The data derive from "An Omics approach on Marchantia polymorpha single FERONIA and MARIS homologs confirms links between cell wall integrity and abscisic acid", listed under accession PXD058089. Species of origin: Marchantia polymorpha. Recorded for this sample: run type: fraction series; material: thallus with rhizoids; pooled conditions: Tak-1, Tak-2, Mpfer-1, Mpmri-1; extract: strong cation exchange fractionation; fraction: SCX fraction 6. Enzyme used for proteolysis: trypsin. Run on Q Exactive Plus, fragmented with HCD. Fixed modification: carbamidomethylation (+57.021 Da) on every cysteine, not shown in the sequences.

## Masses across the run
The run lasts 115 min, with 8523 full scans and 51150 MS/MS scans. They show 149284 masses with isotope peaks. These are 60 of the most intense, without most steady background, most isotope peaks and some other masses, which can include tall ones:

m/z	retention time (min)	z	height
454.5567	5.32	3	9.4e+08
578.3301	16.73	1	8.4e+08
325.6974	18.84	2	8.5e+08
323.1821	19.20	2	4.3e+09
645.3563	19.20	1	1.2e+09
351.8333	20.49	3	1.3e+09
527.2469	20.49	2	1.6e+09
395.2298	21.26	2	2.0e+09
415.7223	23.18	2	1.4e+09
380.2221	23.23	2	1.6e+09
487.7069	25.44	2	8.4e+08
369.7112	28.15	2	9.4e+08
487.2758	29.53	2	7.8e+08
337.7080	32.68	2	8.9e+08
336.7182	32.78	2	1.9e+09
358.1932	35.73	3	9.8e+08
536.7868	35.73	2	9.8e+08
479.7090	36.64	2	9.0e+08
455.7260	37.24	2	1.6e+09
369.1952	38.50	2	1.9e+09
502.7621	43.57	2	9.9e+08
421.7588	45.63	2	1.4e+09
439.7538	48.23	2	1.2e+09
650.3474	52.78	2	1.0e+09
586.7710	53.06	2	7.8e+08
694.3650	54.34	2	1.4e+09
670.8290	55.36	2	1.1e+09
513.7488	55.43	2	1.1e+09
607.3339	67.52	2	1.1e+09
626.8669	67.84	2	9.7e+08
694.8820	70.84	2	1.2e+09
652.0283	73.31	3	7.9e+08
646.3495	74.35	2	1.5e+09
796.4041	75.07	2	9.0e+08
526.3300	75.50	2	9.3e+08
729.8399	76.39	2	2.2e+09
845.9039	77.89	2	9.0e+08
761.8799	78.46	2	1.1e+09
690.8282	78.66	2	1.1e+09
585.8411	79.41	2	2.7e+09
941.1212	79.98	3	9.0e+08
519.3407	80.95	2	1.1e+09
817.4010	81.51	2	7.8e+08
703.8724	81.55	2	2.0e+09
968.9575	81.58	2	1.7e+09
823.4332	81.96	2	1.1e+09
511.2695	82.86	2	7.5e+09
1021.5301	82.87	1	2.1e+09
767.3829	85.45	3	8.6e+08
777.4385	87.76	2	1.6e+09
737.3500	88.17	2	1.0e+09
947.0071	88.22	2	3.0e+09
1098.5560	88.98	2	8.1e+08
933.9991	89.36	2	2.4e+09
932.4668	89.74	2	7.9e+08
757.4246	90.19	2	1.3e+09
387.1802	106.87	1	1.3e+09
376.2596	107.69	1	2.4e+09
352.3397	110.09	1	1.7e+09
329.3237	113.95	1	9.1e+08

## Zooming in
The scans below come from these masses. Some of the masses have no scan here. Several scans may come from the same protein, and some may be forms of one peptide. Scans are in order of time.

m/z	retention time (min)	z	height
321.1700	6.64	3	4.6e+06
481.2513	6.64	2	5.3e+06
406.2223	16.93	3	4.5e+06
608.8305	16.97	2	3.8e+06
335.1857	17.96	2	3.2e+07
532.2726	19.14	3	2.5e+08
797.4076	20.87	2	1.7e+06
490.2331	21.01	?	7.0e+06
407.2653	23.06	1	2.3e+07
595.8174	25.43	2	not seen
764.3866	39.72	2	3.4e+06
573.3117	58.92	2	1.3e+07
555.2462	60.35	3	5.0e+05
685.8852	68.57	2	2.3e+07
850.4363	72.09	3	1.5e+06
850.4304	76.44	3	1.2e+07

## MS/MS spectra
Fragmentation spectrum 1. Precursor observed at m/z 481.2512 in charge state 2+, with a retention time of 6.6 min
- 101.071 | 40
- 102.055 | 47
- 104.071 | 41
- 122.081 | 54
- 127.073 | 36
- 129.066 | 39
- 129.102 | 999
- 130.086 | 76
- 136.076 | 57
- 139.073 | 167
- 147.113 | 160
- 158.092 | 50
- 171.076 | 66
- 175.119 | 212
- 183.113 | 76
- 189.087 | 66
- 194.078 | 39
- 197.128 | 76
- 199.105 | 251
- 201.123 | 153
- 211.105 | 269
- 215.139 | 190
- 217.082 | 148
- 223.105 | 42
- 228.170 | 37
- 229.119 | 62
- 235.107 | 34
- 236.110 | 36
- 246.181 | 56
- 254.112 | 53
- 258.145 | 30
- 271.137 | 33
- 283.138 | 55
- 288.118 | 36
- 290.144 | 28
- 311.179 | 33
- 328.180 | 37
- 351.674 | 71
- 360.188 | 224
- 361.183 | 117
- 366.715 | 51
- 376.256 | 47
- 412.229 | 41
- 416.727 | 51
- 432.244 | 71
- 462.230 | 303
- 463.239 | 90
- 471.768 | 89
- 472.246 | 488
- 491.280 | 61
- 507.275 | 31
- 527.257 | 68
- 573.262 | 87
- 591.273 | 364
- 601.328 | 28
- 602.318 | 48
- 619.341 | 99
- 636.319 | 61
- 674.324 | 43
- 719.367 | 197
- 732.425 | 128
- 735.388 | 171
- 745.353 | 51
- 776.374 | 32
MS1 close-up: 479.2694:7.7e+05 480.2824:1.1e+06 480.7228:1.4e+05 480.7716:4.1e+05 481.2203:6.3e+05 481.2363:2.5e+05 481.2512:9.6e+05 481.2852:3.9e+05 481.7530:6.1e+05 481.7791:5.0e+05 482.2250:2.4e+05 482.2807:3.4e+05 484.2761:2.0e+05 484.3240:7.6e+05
What it could be:
1) ELKETADR (high)
Protein: Uncharacterized protein (Mp_1g19980, A0AAF6AS39)
What each peak is:
| m/z | ion |
|---|---|
| 175.119 | y1 |
| 290.144 | y2 |
| 361.183 | y3 |
| 462.230 | y4 |
| 591.273 | y5 |
| 719.367 | y6 |
| 360.188 | y6 2+ |
| 416.727 | y7 2+ |
| 158.092 | y1-NH3 |
| 223.105 | y4-NH3 2+ |
| 573.262 | y5-H2O |
| 351.674 | y6-NH3 2+ |
| 102.055 | a1 |
| 215.139 | a2 |
| 472.246 | precursor-H2O 2+ |
| 288.118 | internal TAD |

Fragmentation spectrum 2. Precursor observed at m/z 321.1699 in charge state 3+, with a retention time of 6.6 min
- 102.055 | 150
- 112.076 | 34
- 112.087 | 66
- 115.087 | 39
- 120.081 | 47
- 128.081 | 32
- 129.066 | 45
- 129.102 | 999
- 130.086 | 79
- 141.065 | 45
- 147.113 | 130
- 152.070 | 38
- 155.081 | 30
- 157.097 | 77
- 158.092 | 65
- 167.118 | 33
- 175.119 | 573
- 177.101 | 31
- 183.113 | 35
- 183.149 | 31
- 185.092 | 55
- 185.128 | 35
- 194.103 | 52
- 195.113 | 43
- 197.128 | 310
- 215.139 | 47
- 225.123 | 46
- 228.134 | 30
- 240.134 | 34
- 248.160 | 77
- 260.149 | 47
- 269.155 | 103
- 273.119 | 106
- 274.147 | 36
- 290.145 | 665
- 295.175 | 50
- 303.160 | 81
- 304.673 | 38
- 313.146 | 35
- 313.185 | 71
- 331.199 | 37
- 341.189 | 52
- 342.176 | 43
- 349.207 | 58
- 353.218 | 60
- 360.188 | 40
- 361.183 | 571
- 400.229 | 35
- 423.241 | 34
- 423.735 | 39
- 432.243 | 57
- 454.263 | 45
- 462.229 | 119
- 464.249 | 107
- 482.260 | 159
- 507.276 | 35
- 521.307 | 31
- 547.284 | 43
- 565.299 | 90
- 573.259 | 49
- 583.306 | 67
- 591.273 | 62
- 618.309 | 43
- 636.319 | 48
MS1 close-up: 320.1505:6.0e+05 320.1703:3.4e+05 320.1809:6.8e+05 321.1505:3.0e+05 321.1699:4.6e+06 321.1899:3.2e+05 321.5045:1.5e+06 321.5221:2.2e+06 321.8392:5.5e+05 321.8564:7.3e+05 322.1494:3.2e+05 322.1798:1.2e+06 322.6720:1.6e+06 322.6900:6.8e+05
Same neutral mass as scan 1, at another charge and at about the same time. The peaks in common include scan 1's y1, y2, y3, y4, y5 and y6 2+.
What it could be:
1) ELKETADR (high)
Protein: Uncharacterized protein (Mp_1g19980, A0AAF6AS39)
What each peak is:
| m/z | ion |
|---|---|
| 175.119 | y1 |
| 290.145 | y2 |
| 361.183 | y3 |
| 462.229 | y4 |
| 591.273 | y5 |
| 360.188 | y6 2+ |
| 158.092 | y1-NH3 |
| 273.119 | y2-NH3 |
| 573.259 | y5-H2O |
| 225.123 | b2-H2O |
| 353.218 | b3-H2O |
| 482.260 | b4-H2O |
| 583.306 | b5-H2O |
| 102.055 | a1 |
| 215.139 | a2 |
| 112.087 | imm(R-NH3) |

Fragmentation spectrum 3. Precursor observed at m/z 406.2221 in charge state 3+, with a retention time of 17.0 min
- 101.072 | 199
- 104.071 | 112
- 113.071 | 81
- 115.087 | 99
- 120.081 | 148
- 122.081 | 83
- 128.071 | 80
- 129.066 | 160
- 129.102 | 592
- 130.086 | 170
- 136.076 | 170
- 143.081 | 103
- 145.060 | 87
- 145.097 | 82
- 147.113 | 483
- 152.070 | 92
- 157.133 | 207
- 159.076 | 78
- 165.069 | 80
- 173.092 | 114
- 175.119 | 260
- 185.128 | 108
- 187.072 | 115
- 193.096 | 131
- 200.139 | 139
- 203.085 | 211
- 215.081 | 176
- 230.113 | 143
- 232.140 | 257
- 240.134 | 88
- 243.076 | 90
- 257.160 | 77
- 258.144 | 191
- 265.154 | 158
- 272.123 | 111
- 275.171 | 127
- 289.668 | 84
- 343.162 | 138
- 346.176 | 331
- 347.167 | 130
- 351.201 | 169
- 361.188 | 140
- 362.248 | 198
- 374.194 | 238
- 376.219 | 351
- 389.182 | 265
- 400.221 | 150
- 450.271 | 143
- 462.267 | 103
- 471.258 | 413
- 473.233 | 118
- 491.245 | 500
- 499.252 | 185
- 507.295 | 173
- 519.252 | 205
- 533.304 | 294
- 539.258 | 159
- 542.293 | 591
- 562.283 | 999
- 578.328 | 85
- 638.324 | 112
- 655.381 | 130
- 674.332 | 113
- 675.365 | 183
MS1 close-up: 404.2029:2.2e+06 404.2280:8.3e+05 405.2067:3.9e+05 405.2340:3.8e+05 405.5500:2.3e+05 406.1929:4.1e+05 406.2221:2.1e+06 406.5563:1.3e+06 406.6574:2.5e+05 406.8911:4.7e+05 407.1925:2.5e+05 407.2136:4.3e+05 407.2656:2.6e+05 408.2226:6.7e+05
What it could be:
1) AKEAAALADTQK (high)
Protein: Uncharacterized protein (Mp_1g19980, A0AAF6AS39)
What each peak is:
| m/z | ion |
|---|---|
| 147.113 | y1 |
| 275.171 | y2 |
| 376.219 | y3 |
| 491.245 | y4 |
| 562.283 | y5 |
| 675.365 | y6 |
| 200.139 | b2 |
| 400.221 | b4 |
| 471.258 | b5 |
| 542.293 | b6 |
| 655.381 | b7 |
| 129.102 | y1-H2O |
| 130.086 | y1-NH3 |
| 257.160 | y2-H2O |
| 258.144 | y2-NH3 |
| 473.233 | y4-H2O |
| 272.123 | internal EAA |
| 343.162 | internal EAAA |
| 101.072 | imm(Q) |

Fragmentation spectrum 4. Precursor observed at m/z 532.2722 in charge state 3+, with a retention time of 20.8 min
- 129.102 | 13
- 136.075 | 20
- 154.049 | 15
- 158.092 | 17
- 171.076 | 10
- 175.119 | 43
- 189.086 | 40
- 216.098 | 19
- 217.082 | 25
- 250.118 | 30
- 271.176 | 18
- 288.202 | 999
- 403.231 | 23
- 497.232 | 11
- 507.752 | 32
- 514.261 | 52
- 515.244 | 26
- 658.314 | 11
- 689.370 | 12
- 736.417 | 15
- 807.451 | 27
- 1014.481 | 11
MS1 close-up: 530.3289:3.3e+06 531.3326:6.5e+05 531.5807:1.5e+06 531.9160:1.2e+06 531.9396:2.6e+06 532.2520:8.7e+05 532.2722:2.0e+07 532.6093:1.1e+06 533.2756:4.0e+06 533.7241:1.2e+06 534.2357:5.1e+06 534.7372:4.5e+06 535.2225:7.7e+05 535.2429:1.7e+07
What it could be:
1) SENTNLQASSSTVKK selected as M+1 (low)
Protein: Uncharacterized protein (Mp_1g19980, A0AAF6AS39), if the peptide is right
What each peak is:
| m/z | ion |
|---|---|
| 736.417 | y7 |
| 807.451 | y8 |
| 689.370 | y13 2+ |
| 217.082 | b2 |
| 129.102 | y1-H2O |
| 189.086 | a2 |

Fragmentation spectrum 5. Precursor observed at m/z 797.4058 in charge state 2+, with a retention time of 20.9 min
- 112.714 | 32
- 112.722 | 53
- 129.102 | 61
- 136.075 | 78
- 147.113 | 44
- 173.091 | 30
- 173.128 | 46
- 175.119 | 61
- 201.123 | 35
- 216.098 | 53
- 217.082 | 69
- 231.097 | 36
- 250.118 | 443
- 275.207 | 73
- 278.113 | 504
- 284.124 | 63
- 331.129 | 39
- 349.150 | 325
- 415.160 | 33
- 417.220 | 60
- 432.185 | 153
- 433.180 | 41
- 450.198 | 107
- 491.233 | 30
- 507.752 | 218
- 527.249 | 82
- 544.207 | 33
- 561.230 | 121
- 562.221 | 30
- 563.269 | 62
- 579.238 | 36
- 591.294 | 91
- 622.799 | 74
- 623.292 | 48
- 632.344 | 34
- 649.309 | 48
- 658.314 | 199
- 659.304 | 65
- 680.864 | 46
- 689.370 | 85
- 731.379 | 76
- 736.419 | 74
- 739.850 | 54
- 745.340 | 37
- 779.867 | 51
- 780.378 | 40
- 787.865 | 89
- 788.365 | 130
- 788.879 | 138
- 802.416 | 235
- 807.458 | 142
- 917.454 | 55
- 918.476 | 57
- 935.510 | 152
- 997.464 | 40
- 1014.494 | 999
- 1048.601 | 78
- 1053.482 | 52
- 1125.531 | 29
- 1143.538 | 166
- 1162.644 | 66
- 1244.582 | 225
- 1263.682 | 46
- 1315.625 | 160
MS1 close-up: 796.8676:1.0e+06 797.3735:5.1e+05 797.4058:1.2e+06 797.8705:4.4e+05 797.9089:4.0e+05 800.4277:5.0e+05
What it could be:
1) SENTNLQASSSTVKK (high)
Protein: Uncharacterized protein (Mp_1g19980, A0AAF6AS39)
What each peak is:
| m/z | ion |
|---|---|
| 147.113 | y1 |
| 275.207 | y2 |
| 736.419 | y7 |
| 807.458 | y8 |
| 935.510 | y9 |
| 1048.601 | y10 |
| 1162.644 | y11 |
| 1263.682 | y12 |
| 632.344 | y12 2+ |
| 689.370 | y13 2+ |
| 217.082 | b2 |
| 331.129 | b3 |
| 659.304 | b6 |
| 129.102 | y1-H2O |
Further peaks fit a co-eluting peptide: NYATEPDAGKENQR/2 at m/z 796.87, with y1 175.119, b2 278.113, b3 349.150, y3 417.220, b4 450.198, b5 579.238, y6 731.379, y7 802.416, y9 1014.494, y10 1143.538, y11 1244.582, y12 1315.625

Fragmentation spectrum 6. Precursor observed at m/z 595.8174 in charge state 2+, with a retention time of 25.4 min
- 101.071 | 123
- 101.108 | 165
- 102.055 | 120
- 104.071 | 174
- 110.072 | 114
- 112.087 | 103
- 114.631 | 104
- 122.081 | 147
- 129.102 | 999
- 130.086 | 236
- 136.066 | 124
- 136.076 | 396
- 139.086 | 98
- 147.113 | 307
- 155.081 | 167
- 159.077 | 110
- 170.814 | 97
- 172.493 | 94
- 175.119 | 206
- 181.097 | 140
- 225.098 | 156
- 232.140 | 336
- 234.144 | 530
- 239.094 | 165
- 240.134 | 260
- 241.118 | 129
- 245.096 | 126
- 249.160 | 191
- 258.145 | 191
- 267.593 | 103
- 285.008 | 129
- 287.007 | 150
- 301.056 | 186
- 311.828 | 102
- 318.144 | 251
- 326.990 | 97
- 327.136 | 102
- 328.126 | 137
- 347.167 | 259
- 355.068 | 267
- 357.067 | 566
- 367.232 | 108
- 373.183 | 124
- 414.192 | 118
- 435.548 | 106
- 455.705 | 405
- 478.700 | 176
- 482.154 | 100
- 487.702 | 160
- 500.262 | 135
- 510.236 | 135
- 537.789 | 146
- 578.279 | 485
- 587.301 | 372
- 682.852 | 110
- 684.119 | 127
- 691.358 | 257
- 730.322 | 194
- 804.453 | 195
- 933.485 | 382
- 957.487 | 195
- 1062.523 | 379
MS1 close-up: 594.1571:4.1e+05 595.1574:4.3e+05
What it could be:
1) KEELLGSAESK (high)
Protein: Uncharacterized protein (Mp_1g19980, A0AAF6AS39)
What each peak is:
| m/z | ion |
|---|---|
| 147.113 | y1 |
| 234.144 | y2 |
| 578.279 | y6 |
| 691.358 | y7 |
| 804.453 | y8 |
| 933.485 | y9 |
| 1062.523 | y10 |
| 258.145 | b2 |
| 500.262 | b4 |
| 957.487 | b9 |
| 129.102 | y1-H2O |
| 130.086 | y1-NH3 |
| 240.134 | b2-H2O |
| 241.118 | b2-NH3 |
| 101.108 | a1 |
| 587.301 | precursor-NH3 2+ |
| 102.055 | imm(E) |

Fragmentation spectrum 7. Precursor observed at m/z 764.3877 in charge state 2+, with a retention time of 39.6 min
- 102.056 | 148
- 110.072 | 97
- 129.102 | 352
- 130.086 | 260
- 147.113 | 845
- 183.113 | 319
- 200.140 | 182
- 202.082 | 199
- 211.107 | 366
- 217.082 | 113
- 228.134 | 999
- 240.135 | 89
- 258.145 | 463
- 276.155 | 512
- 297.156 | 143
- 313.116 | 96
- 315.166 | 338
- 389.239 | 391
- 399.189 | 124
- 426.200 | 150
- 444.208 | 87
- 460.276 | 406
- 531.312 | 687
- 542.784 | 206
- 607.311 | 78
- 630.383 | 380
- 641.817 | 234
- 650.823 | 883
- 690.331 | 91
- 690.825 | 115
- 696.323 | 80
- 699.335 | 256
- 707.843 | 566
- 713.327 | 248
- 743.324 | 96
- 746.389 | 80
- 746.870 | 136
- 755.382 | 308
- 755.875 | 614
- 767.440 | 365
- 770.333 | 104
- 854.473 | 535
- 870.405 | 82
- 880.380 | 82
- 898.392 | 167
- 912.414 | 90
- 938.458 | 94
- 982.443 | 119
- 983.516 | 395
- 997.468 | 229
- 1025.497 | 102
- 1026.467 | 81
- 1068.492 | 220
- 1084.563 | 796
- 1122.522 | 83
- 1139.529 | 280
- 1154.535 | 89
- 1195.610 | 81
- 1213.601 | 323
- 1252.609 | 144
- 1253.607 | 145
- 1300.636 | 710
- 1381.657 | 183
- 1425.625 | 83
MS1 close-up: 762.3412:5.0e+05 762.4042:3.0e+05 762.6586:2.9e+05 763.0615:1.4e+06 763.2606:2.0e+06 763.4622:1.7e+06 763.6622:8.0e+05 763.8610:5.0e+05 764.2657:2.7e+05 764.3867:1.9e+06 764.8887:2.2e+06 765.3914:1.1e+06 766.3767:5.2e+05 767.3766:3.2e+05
What it could be:
1) LNSETESHVAALEK (high)
Protein: Uncharacterized protein (Mp_1g19980, A0AAF6AS39)
What each peak is:
| m/z | ion |
|---|---|
| 147.113 | y1 |
| 276.155 | y2 |
| 389.239 | y3 |
| 460.276 | y4 |
| 531.312 | y5 |
| 630.383 | y6 |
| 767.440 | y7 |
| 854.473 | y8 |
| 983.516 | y9 |
| 1084.563 | y10 |
| 542.784 | y10 2+ |
| 1213.601 | y11 |
| 607.311 | y11 2+ |
| 1300.636 | y12 |
| 650.823 | y12 2+ |
| 707.843 | y13 2+ |
| 228.134 | b2 |
| 315.166 | b3 |
| 444.208 | b4 |
| 898.392 | b8 |
| 1068.492 | b10 |
| 1139.529 | b11 |
| 1252.609 | b12 |
| 1381.657 | b13 |
| 129.102 | y1-H2O |
| 130.086 | y1-NH3 |
| 258.145 | y2-H2O |
| 641.817 | y12-H2O 2+ |
| 699.335 | y13-NH3 2+ |
| 211.107 | b2-NH3 |
| 297.156 | b3-H2O |
| 426.200 | b4-H2O |
| 743.324 | b7-H2O |
| 880.380 | b8-H2O |
| 200.140 | a2 |
| 755.382 | precursor-H2O 2+ |
| 755.875 | precursor-NH3 2+ |
| 202.082 | internal NS |
| 217.082 | internal SE |
| 102.056 | imm(E) |
| 110.072 | imm(H) |
| 1253.607 | b12 isotope |

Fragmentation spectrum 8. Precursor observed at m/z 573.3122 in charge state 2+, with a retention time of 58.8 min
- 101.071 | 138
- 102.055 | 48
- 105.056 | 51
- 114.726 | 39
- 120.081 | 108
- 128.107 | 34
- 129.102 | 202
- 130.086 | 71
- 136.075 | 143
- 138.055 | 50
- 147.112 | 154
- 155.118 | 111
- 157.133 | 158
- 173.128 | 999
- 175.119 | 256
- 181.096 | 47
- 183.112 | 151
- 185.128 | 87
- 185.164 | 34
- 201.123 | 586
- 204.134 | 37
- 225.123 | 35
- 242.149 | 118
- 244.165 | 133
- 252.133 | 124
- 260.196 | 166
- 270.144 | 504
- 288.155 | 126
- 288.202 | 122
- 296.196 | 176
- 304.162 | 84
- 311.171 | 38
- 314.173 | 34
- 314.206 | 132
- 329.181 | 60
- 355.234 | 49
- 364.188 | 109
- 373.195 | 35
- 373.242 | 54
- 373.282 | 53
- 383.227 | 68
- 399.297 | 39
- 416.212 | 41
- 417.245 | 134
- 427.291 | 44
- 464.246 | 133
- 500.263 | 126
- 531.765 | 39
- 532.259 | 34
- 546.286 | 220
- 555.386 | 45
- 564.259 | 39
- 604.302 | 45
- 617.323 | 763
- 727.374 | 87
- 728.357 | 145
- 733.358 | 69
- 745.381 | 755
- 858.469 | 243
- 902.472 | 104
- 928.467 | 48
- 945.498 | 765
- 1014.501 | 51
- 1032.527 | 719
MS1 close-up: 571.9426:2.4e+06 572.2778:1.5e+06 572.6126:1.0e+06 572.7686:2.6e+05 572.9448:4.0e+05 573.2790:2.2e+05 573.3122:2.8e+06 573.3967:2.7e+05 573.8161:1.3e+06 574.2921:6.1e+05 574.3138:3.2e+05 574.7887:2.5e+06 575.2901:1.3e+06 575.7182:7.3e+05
What it could be:
1) ISSLQAELER (high)
Protein: Uncharacterized protein (Mp_1g19980, A0AAF6AS39)
What each peak is:
| m/z | ion |
|---|---|
| 175.119 | y1 |
| 304.162 | y2 |
| 417.245 | y3 |
| 546.286 | y4 |
| 617.323 | y5 |
| 745.381 | y6 |
| 373.195 | y6 2+ |
| 858.469 | y7 |
| 945.498 | y8 |
| 1032.527 | y9 |
| 201.123 | b2 |
| 288.155 | b3 |
| 727.374 | y6-H2O |
| 728.357 | y6-NH3 |
| 364.188 | y6-H2O 2+ |
| 928.467 | y8-NH3 |
| 464.246 | y8-H2O 2+ |
| 183.112 | b2-H2O |
| 270.144 | b3-H2O |
| 383.227 | b4-H2O |
| 173.128 | a2 |
| 242.149 | internal LQ |
| 311.171 | internal SLQ-H2O |
| 314.173 | internal AEL |
| 329.181 | internal SLQ |
| 416.212 | internal SSLQ |
| 101.071 | imm(Q) |
| 102.055 | imm(E) |

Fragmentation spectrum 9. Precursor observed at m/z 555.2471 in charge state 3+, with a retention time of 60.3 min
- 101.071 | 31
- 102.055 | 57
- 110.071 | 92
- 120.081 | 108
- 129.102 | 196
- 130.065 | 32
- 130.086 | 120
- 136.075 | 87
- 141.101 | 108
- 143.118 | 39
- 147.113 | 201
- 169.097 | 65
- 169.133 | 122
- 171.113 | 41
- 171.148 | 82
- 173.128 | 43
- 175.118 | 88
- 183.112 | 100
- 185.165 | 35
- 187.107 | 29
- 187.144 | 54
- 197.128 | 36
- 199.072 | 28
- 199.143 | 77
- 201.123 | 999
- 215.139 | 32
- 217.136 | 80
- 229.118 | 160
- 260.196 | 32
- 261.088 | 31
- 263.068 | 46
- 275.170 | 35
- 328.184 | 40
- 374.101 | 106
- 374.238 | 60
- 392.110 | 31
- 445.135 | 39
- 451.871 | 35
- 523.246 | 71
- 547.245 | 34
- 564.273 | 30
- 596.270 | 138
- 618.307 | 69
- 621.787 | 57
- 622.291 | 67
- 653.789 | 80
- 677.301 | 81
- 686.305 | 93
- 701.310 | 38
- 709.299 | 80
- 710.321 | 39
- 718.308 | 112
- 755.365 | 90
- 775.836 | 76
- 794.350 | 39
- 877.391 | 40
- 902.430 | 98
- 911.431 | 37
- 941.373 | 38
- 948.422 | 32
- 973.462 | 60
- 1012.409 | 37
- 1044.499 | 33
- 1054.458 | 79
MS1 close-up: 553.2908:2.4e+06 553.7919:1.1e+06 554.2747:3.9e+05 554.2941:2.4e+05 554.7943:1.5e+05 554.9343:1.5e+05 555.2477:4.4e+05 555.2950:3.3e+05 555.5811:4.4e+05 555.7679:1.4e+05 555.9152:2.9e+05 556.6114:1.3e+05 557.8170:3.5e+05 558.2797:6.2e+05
What it could be:
1) DLEDM(+15.99)AAFHEDNLK (high)
Protein: Uncharacterized protein (Mp_1g19980, A0AAF6AS39)
What each peak is:
| m/z | ion |
|---|---|
| 147.113 | y1 |
| 260.196 | y2 |
| 374.238 | y3 |
| 618.307 | y5 |
| 755.365 | y6 |
| 902.430 | y7 |
| 973.462 | y8 |
| 1044.499 | y9 |
| 596.270 | y10 2+ |
| 653.789 | y11 2+ |
| 718.308 | y12 2+ |
| 229.118 | b2 |
| 129.102 | y1-H2O |
| 130.086 | y1-NH3 |
| 564.273 | y10-CH4SO 2+ |
| 621.787 | y11-CH4SO 2+ |
| 686.305 | y12-CH4SO 2+ |
| 709.299 | y12-H2O 2+ |
| 201.123 | a2 |
| 263.068 | internal DM(+15.99) |
| 374.101 | internal EDM(+15.99)-H2O |
| 392.110 | internal EDM(+15.99) |
| 102.055 | imm(E) |
| 110.071 | imm(H) |
| 120.081 | imm(F) |
| 622.291 | y11-CH4SO 2+ isotope |

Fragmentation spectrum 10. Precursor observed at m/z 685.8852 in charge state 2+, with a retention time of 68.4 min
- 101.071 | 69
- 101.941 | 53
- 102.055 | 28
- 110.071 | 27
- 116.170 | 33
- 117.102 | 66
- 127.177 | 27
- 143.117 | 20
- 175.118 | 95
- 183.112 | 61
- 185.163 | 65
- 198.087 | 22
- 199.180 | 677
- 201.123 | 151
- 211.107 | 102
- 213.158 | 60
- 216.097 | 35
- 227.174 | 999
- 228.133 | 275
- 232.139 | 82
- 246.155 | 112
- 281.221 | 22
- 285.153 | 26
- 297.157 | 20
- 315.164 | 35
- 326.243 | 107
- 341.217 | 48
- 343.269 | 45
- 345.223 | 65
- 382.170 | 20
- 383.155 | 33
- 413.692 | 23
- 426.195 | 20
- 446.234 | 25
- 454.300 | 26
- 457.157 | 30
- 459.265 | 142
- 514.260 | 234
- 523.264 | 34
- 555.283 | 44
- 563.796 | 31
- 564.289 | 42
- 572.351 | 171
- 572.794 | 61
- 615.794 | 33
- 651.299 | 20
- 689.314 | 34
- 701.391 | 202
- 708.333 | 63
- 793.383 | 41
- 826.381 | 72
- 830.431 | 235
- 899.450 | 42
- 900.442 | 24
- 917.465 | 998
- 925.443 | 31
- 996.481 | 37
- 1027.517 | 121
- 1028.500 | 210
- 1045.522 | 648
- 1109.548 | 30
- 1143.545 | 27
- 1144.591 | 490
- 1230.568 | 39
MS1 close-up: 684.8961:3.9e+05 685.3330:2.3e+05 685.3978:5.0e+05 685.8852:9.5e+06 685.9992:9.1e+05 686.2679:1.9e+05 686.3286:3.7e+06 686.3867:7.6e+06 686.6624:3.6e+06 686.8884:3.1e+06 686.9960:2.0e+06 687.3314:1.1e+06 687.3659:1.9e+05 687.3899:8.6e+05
What it could be:
1) LLVQSEELNVAR (high)
Protein: Uncharacterized protein (Mp_1g19980, A0AAF6AS39)
What each peak is:
| m/z | ion |
|---|---|
| 175.118 | y1 |
| 246.155 | y2 |
| 345.223 | y3 |
| 459.265 | y4 |
| 572.351 | y5 |
| 701.391 | y6 |
| 830.431 | y7 |
| 917.465 | y8 |
| 1045.522 | y9 |
| 523.264 | y9 2+ |
| 1144.591 | y10 |
| 572.794 | y10 2+ |
| 227.174 | b2 |
| 326.243 | b3 |
| 454.300 | b4 |
| 899.450 | y8-H2O |
| 900.442 | y8-NH3 |
| 1027.517 | y9-H2O |
| 1028.500 | y9-NH3 |
| 514.260 | y9-H2O 2+ |
| 563.796 | y10-H2O 2+ |
| 564.289 | y10-NH3 2+ |
| 199.180 | a2 |
| 185.163 | internal LV-CO |
| 198.087 | internal QS-H2O |
| 213.158 | internal LV |
| 216.097 | internal QS |
| 228.133 | internal VQ |
| 285.153 | internal NVA |
| 297.157 | internal VQS-H2O |
| 315.164 | internal VQS |
| 341.217 | internal LVQ |
| 101.071 | imm(Q) |
| 102.055 | imm(E) |

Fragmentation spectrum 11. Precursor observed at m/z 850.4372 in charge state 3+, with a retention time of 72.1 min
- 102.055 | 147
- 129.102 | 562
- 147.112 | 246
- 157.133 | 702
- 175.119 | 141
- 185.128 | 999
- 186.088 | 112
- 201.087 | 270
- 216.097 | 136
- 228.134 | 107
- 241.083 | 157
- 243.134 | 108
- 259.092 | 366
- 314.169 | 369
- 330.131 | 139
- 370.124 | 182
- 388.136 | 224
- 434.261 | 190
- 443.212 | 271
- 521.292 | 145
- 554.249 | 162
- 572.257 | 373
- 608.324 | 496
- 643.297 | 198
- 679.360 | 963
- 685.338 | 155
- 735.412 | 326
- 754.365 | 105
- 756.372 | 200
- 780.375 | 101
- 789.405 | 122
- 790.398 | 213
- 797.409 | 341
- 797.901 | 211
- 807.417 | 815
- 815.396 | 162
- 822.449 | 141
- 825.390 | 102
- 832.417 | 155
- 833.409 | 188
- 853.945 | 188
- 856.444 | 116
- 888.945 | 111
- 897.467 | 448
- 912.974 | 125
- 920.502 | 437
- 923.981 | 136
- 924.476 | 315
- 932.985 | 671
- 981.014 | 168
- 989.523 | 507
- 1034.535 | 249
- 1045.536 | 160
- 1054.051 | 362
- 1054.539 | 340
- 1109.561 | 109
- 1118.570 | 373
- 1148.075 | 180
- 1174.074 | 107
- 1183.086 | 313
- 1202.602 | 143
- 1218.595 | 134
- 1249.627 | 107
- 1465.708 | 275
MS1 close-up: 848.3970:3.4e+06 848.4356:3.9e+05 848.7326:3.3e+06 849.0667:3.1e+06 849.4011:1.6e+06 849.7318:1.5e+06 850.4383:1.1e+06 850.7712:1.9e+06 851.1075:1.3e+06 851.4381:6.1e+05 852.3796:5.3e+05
What it could be:
1) LAEEELASLKSENTNLQASSSTVK (high)
Protein: Uncharacterized protein (Mp_1g19980, A0AAF6AS39)
What each peak is:
| m/z | ion |
|---|---|
| 147.112 | y1 |
| 434.261 | y4 |
| 521.292 | y5 |
| 608.324 | y6 |
| 679.360 | y7 |
| 807.417 | y8 |
| 920.502 | y9 |
| 1034.535 | y10 |
| 1249.627 | y12 |
| 1465.708 | y14 |
| 797.409 | y15 2+ |
| 853.945 | y16 2+ |
| 897.467 | y17 2+ |
| 932.985 | y18 2+ |
| 989.523 | y19 2+ |
| 1054.051 | y20 2+ |
| 1118.570 | y21 2+ |
| 1183.086 | y22 2+ |
| 1218.595 | y23 2+ |
| 185.128 | b2 |
| 314.169 | b3 |
| 443.212 | b4 |
| 572.257 | b5 |
| 685.338 | b6 |
| 756.372 | b7 |
| 815.396 | b15 2+ |
| 129.102 | y1-H2O |
| 789.405 | y8-H2O |
| 790.398 | y8-NH3 |
| 888.945 | y17-NH3 2+ |
| 923.981 | y18-H2O 2+ |
| 924.476 | y18-NH3 2+ |
| 981.014 | y19-NH3 2+ |
| 1045.536 | y20-NH3 2+ |
| 1109.561 | y21-H2O 2+ |
| 1174.074 | y22-H2O 2+ |
| 554.249 | b5-H2O |
| 825.390 | b8-H2O |
| 157.133 | a2 |
| 201.087 | internal AE |
| 216.097 | internal NT |
| 228.134 | internal NL |
| 241.083 | internal EE-H2O |
| 243.134 | internal EL |
| 259.092 | internal EE |
| 330.131 | internal AEE |
| 370.124 | internal EEE-H2O |
| 388.136 | internal EEE |
| 102.055 | imm(E) |

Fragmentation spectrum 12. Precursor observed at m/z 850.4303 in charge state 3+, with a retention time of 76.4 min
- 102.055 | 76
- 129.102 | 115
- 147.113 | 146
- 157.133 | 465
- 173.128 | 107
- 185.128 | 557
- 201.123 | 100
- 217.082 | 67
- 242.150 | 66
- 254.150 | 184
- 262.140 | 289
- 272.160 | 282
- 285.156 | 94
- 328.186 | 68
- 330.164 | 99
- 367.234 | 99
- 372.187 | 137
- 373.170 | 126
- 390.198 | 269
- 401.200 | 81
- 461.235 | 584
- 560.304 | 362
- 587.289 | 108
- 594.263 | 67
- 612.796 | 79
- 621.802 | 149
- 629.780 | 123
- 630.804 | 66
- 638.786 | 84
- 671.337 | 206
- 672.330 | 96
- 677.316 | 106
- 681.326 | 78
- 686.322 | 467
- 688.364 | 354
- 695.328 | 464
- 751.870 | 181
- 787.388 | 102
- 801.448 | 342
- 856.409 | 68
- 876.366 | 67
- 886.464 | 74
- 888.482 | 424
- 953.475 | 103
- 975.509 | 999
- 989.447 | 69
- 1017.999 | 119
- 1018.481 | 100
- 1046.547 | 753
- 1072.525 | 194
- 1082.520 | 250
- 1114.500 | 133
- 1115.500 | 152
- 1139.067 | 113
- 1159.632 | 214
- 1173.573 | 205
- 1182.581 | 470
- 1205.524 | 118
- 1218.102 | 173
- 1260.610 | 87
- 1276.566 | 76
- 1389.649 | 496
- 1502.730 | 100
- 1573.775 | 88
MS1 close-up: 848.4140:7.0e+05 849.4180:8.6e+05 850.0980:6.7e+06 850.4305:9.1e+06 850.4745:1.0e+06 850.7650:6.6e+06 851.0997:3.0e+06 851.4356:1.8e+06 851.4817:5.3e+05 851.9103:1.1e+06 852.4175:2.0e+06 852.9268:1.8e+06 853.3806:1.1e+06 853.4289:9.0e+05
What it could be:
1) IASLEESRGETSELASSLQVAQDK selected as M+1 (high)
Protein: Uncharacterized protein (Mp_1g19980, A0AAF6AS39)
What each peak is:
| m/z | ion |
|---|---|
| 147.113 | y1 |
| 262.140 | y2 |
| 390.198 | y3 |
| 461.235 | y4 |
| 560.304 | y5 |
| 688.364 | y6 |
| 801.448 | y7 |
| 888.482 | y8 |
| 975.509 | y9 |
| 1046.547 | y10 |
| 1159.632 | y11 |
| 953.475 | y18 2+ |
| 1017.999 | y19 2+ |
| 1082.520 | y20 2+ |
| 1139.067 | y21 2+ |
| 1182.581 | y22 2+ |
| 1218.102 | y23 2+ |
| 185.128 | b2 |
| 272.160 | b3 |
| 886.464 | b8 |
| 1072.525 | b10 |
| 1173.573 | b11 |
| 587.289 | b11 2+ |
| 1260.610 | b12 |
| 630.804 | b12 2+ |
| 1389.649 | b13 |
| 695.328 | b13 2+ |
| 1502.730 | b14 |
| 751.870 | b14 2+ |
| 1573.775 | b15 |
| 787.388 | b15 2+ |
| 129.102 | y1-H2O |
| 372.187 | y3-H2O |
| 373.170 | y3-NH3 |
| 671.337 | y6-NH3 |
| 254.150 | b3-H2O |
| 367.234 | b4-H2O |
| 621.802 | b12-H2O 2+ |
| 686.322 | b13-H2O 2+ |
| 157.133 | a2 |
| 173.128 | internal SL-CO |
| 201.123 | internal SL |
| 217.082 | internal ES |
| 242.150 | internal LQ |
| 330.164 | internal SLE |
| 401.200 | internal ASLE |
| 102.055 | imm(E) |

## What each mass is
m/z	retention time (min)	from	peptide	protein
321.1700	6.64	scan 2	ELKETADR	Uncharacterized protein (A0AAF6AS39)
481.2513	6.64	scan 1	ELKETADR	Uncharacterized protein (A0AAF6AS39)
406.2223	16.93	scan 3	AKEAAALADTQK	Uncharacterized protein (A0AAF6AS39)
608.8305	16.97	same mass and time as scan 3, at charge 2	AKEAAALADTQK	Uncharacterized protein (A0AAF6AS39)
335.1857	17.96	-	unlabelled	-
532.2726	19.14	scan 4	SENTNLQASSSTVKK selected as M+1 (uncertain)	Uncharacterized protein (A0AAF6AS39), if the peptide is right
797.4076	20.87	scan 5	SENTNLQASSSTVKK	Uncharacterized protein (A0AAF6AS39)
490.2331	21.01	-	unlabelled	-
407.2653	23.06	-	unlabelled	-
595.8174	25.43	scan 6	KEELLGSAESK	Uncharacterized protein (A0AAF6AS39)
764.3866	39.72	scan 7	LNSETESHVAALEK	Uncharacterized protein (A0AAF6AS39)
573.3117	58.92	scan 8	ISSLQAELER	Uncharacterized protein (A0AAF6AS39)
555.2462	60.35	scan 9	DLEDM(+15.99)AAFHEDNLK	Uncharacterized protein (A0AAF6AS39)
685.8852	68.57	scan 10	LLVQSEELNVAR	Uncharacterized protein (A0AAF6AS39)
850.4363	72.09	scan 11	LAEEELASLKSENTNLQASSSTVK	Uncharacterized protein (A0AAF6AS39)
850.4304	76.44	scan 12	IASLEESRGETSELASSLQVAQDK selected as M+1	Uncharacterized protein (A0AAF6AS39)

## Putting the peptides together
- Scans 1, 2, 3, 5, 6, 7, 8, 9, 10, 11 and 12: 10 peptides of Uncharacterized protein (Mp_1g19980, A0AAF6AS39). These scans cover residues 189-213, 219-240, 243-254, 317-330, 377-387, 408-415, 472-495 and 512-525 of its 1114 residues. Scan 4 may belong here too.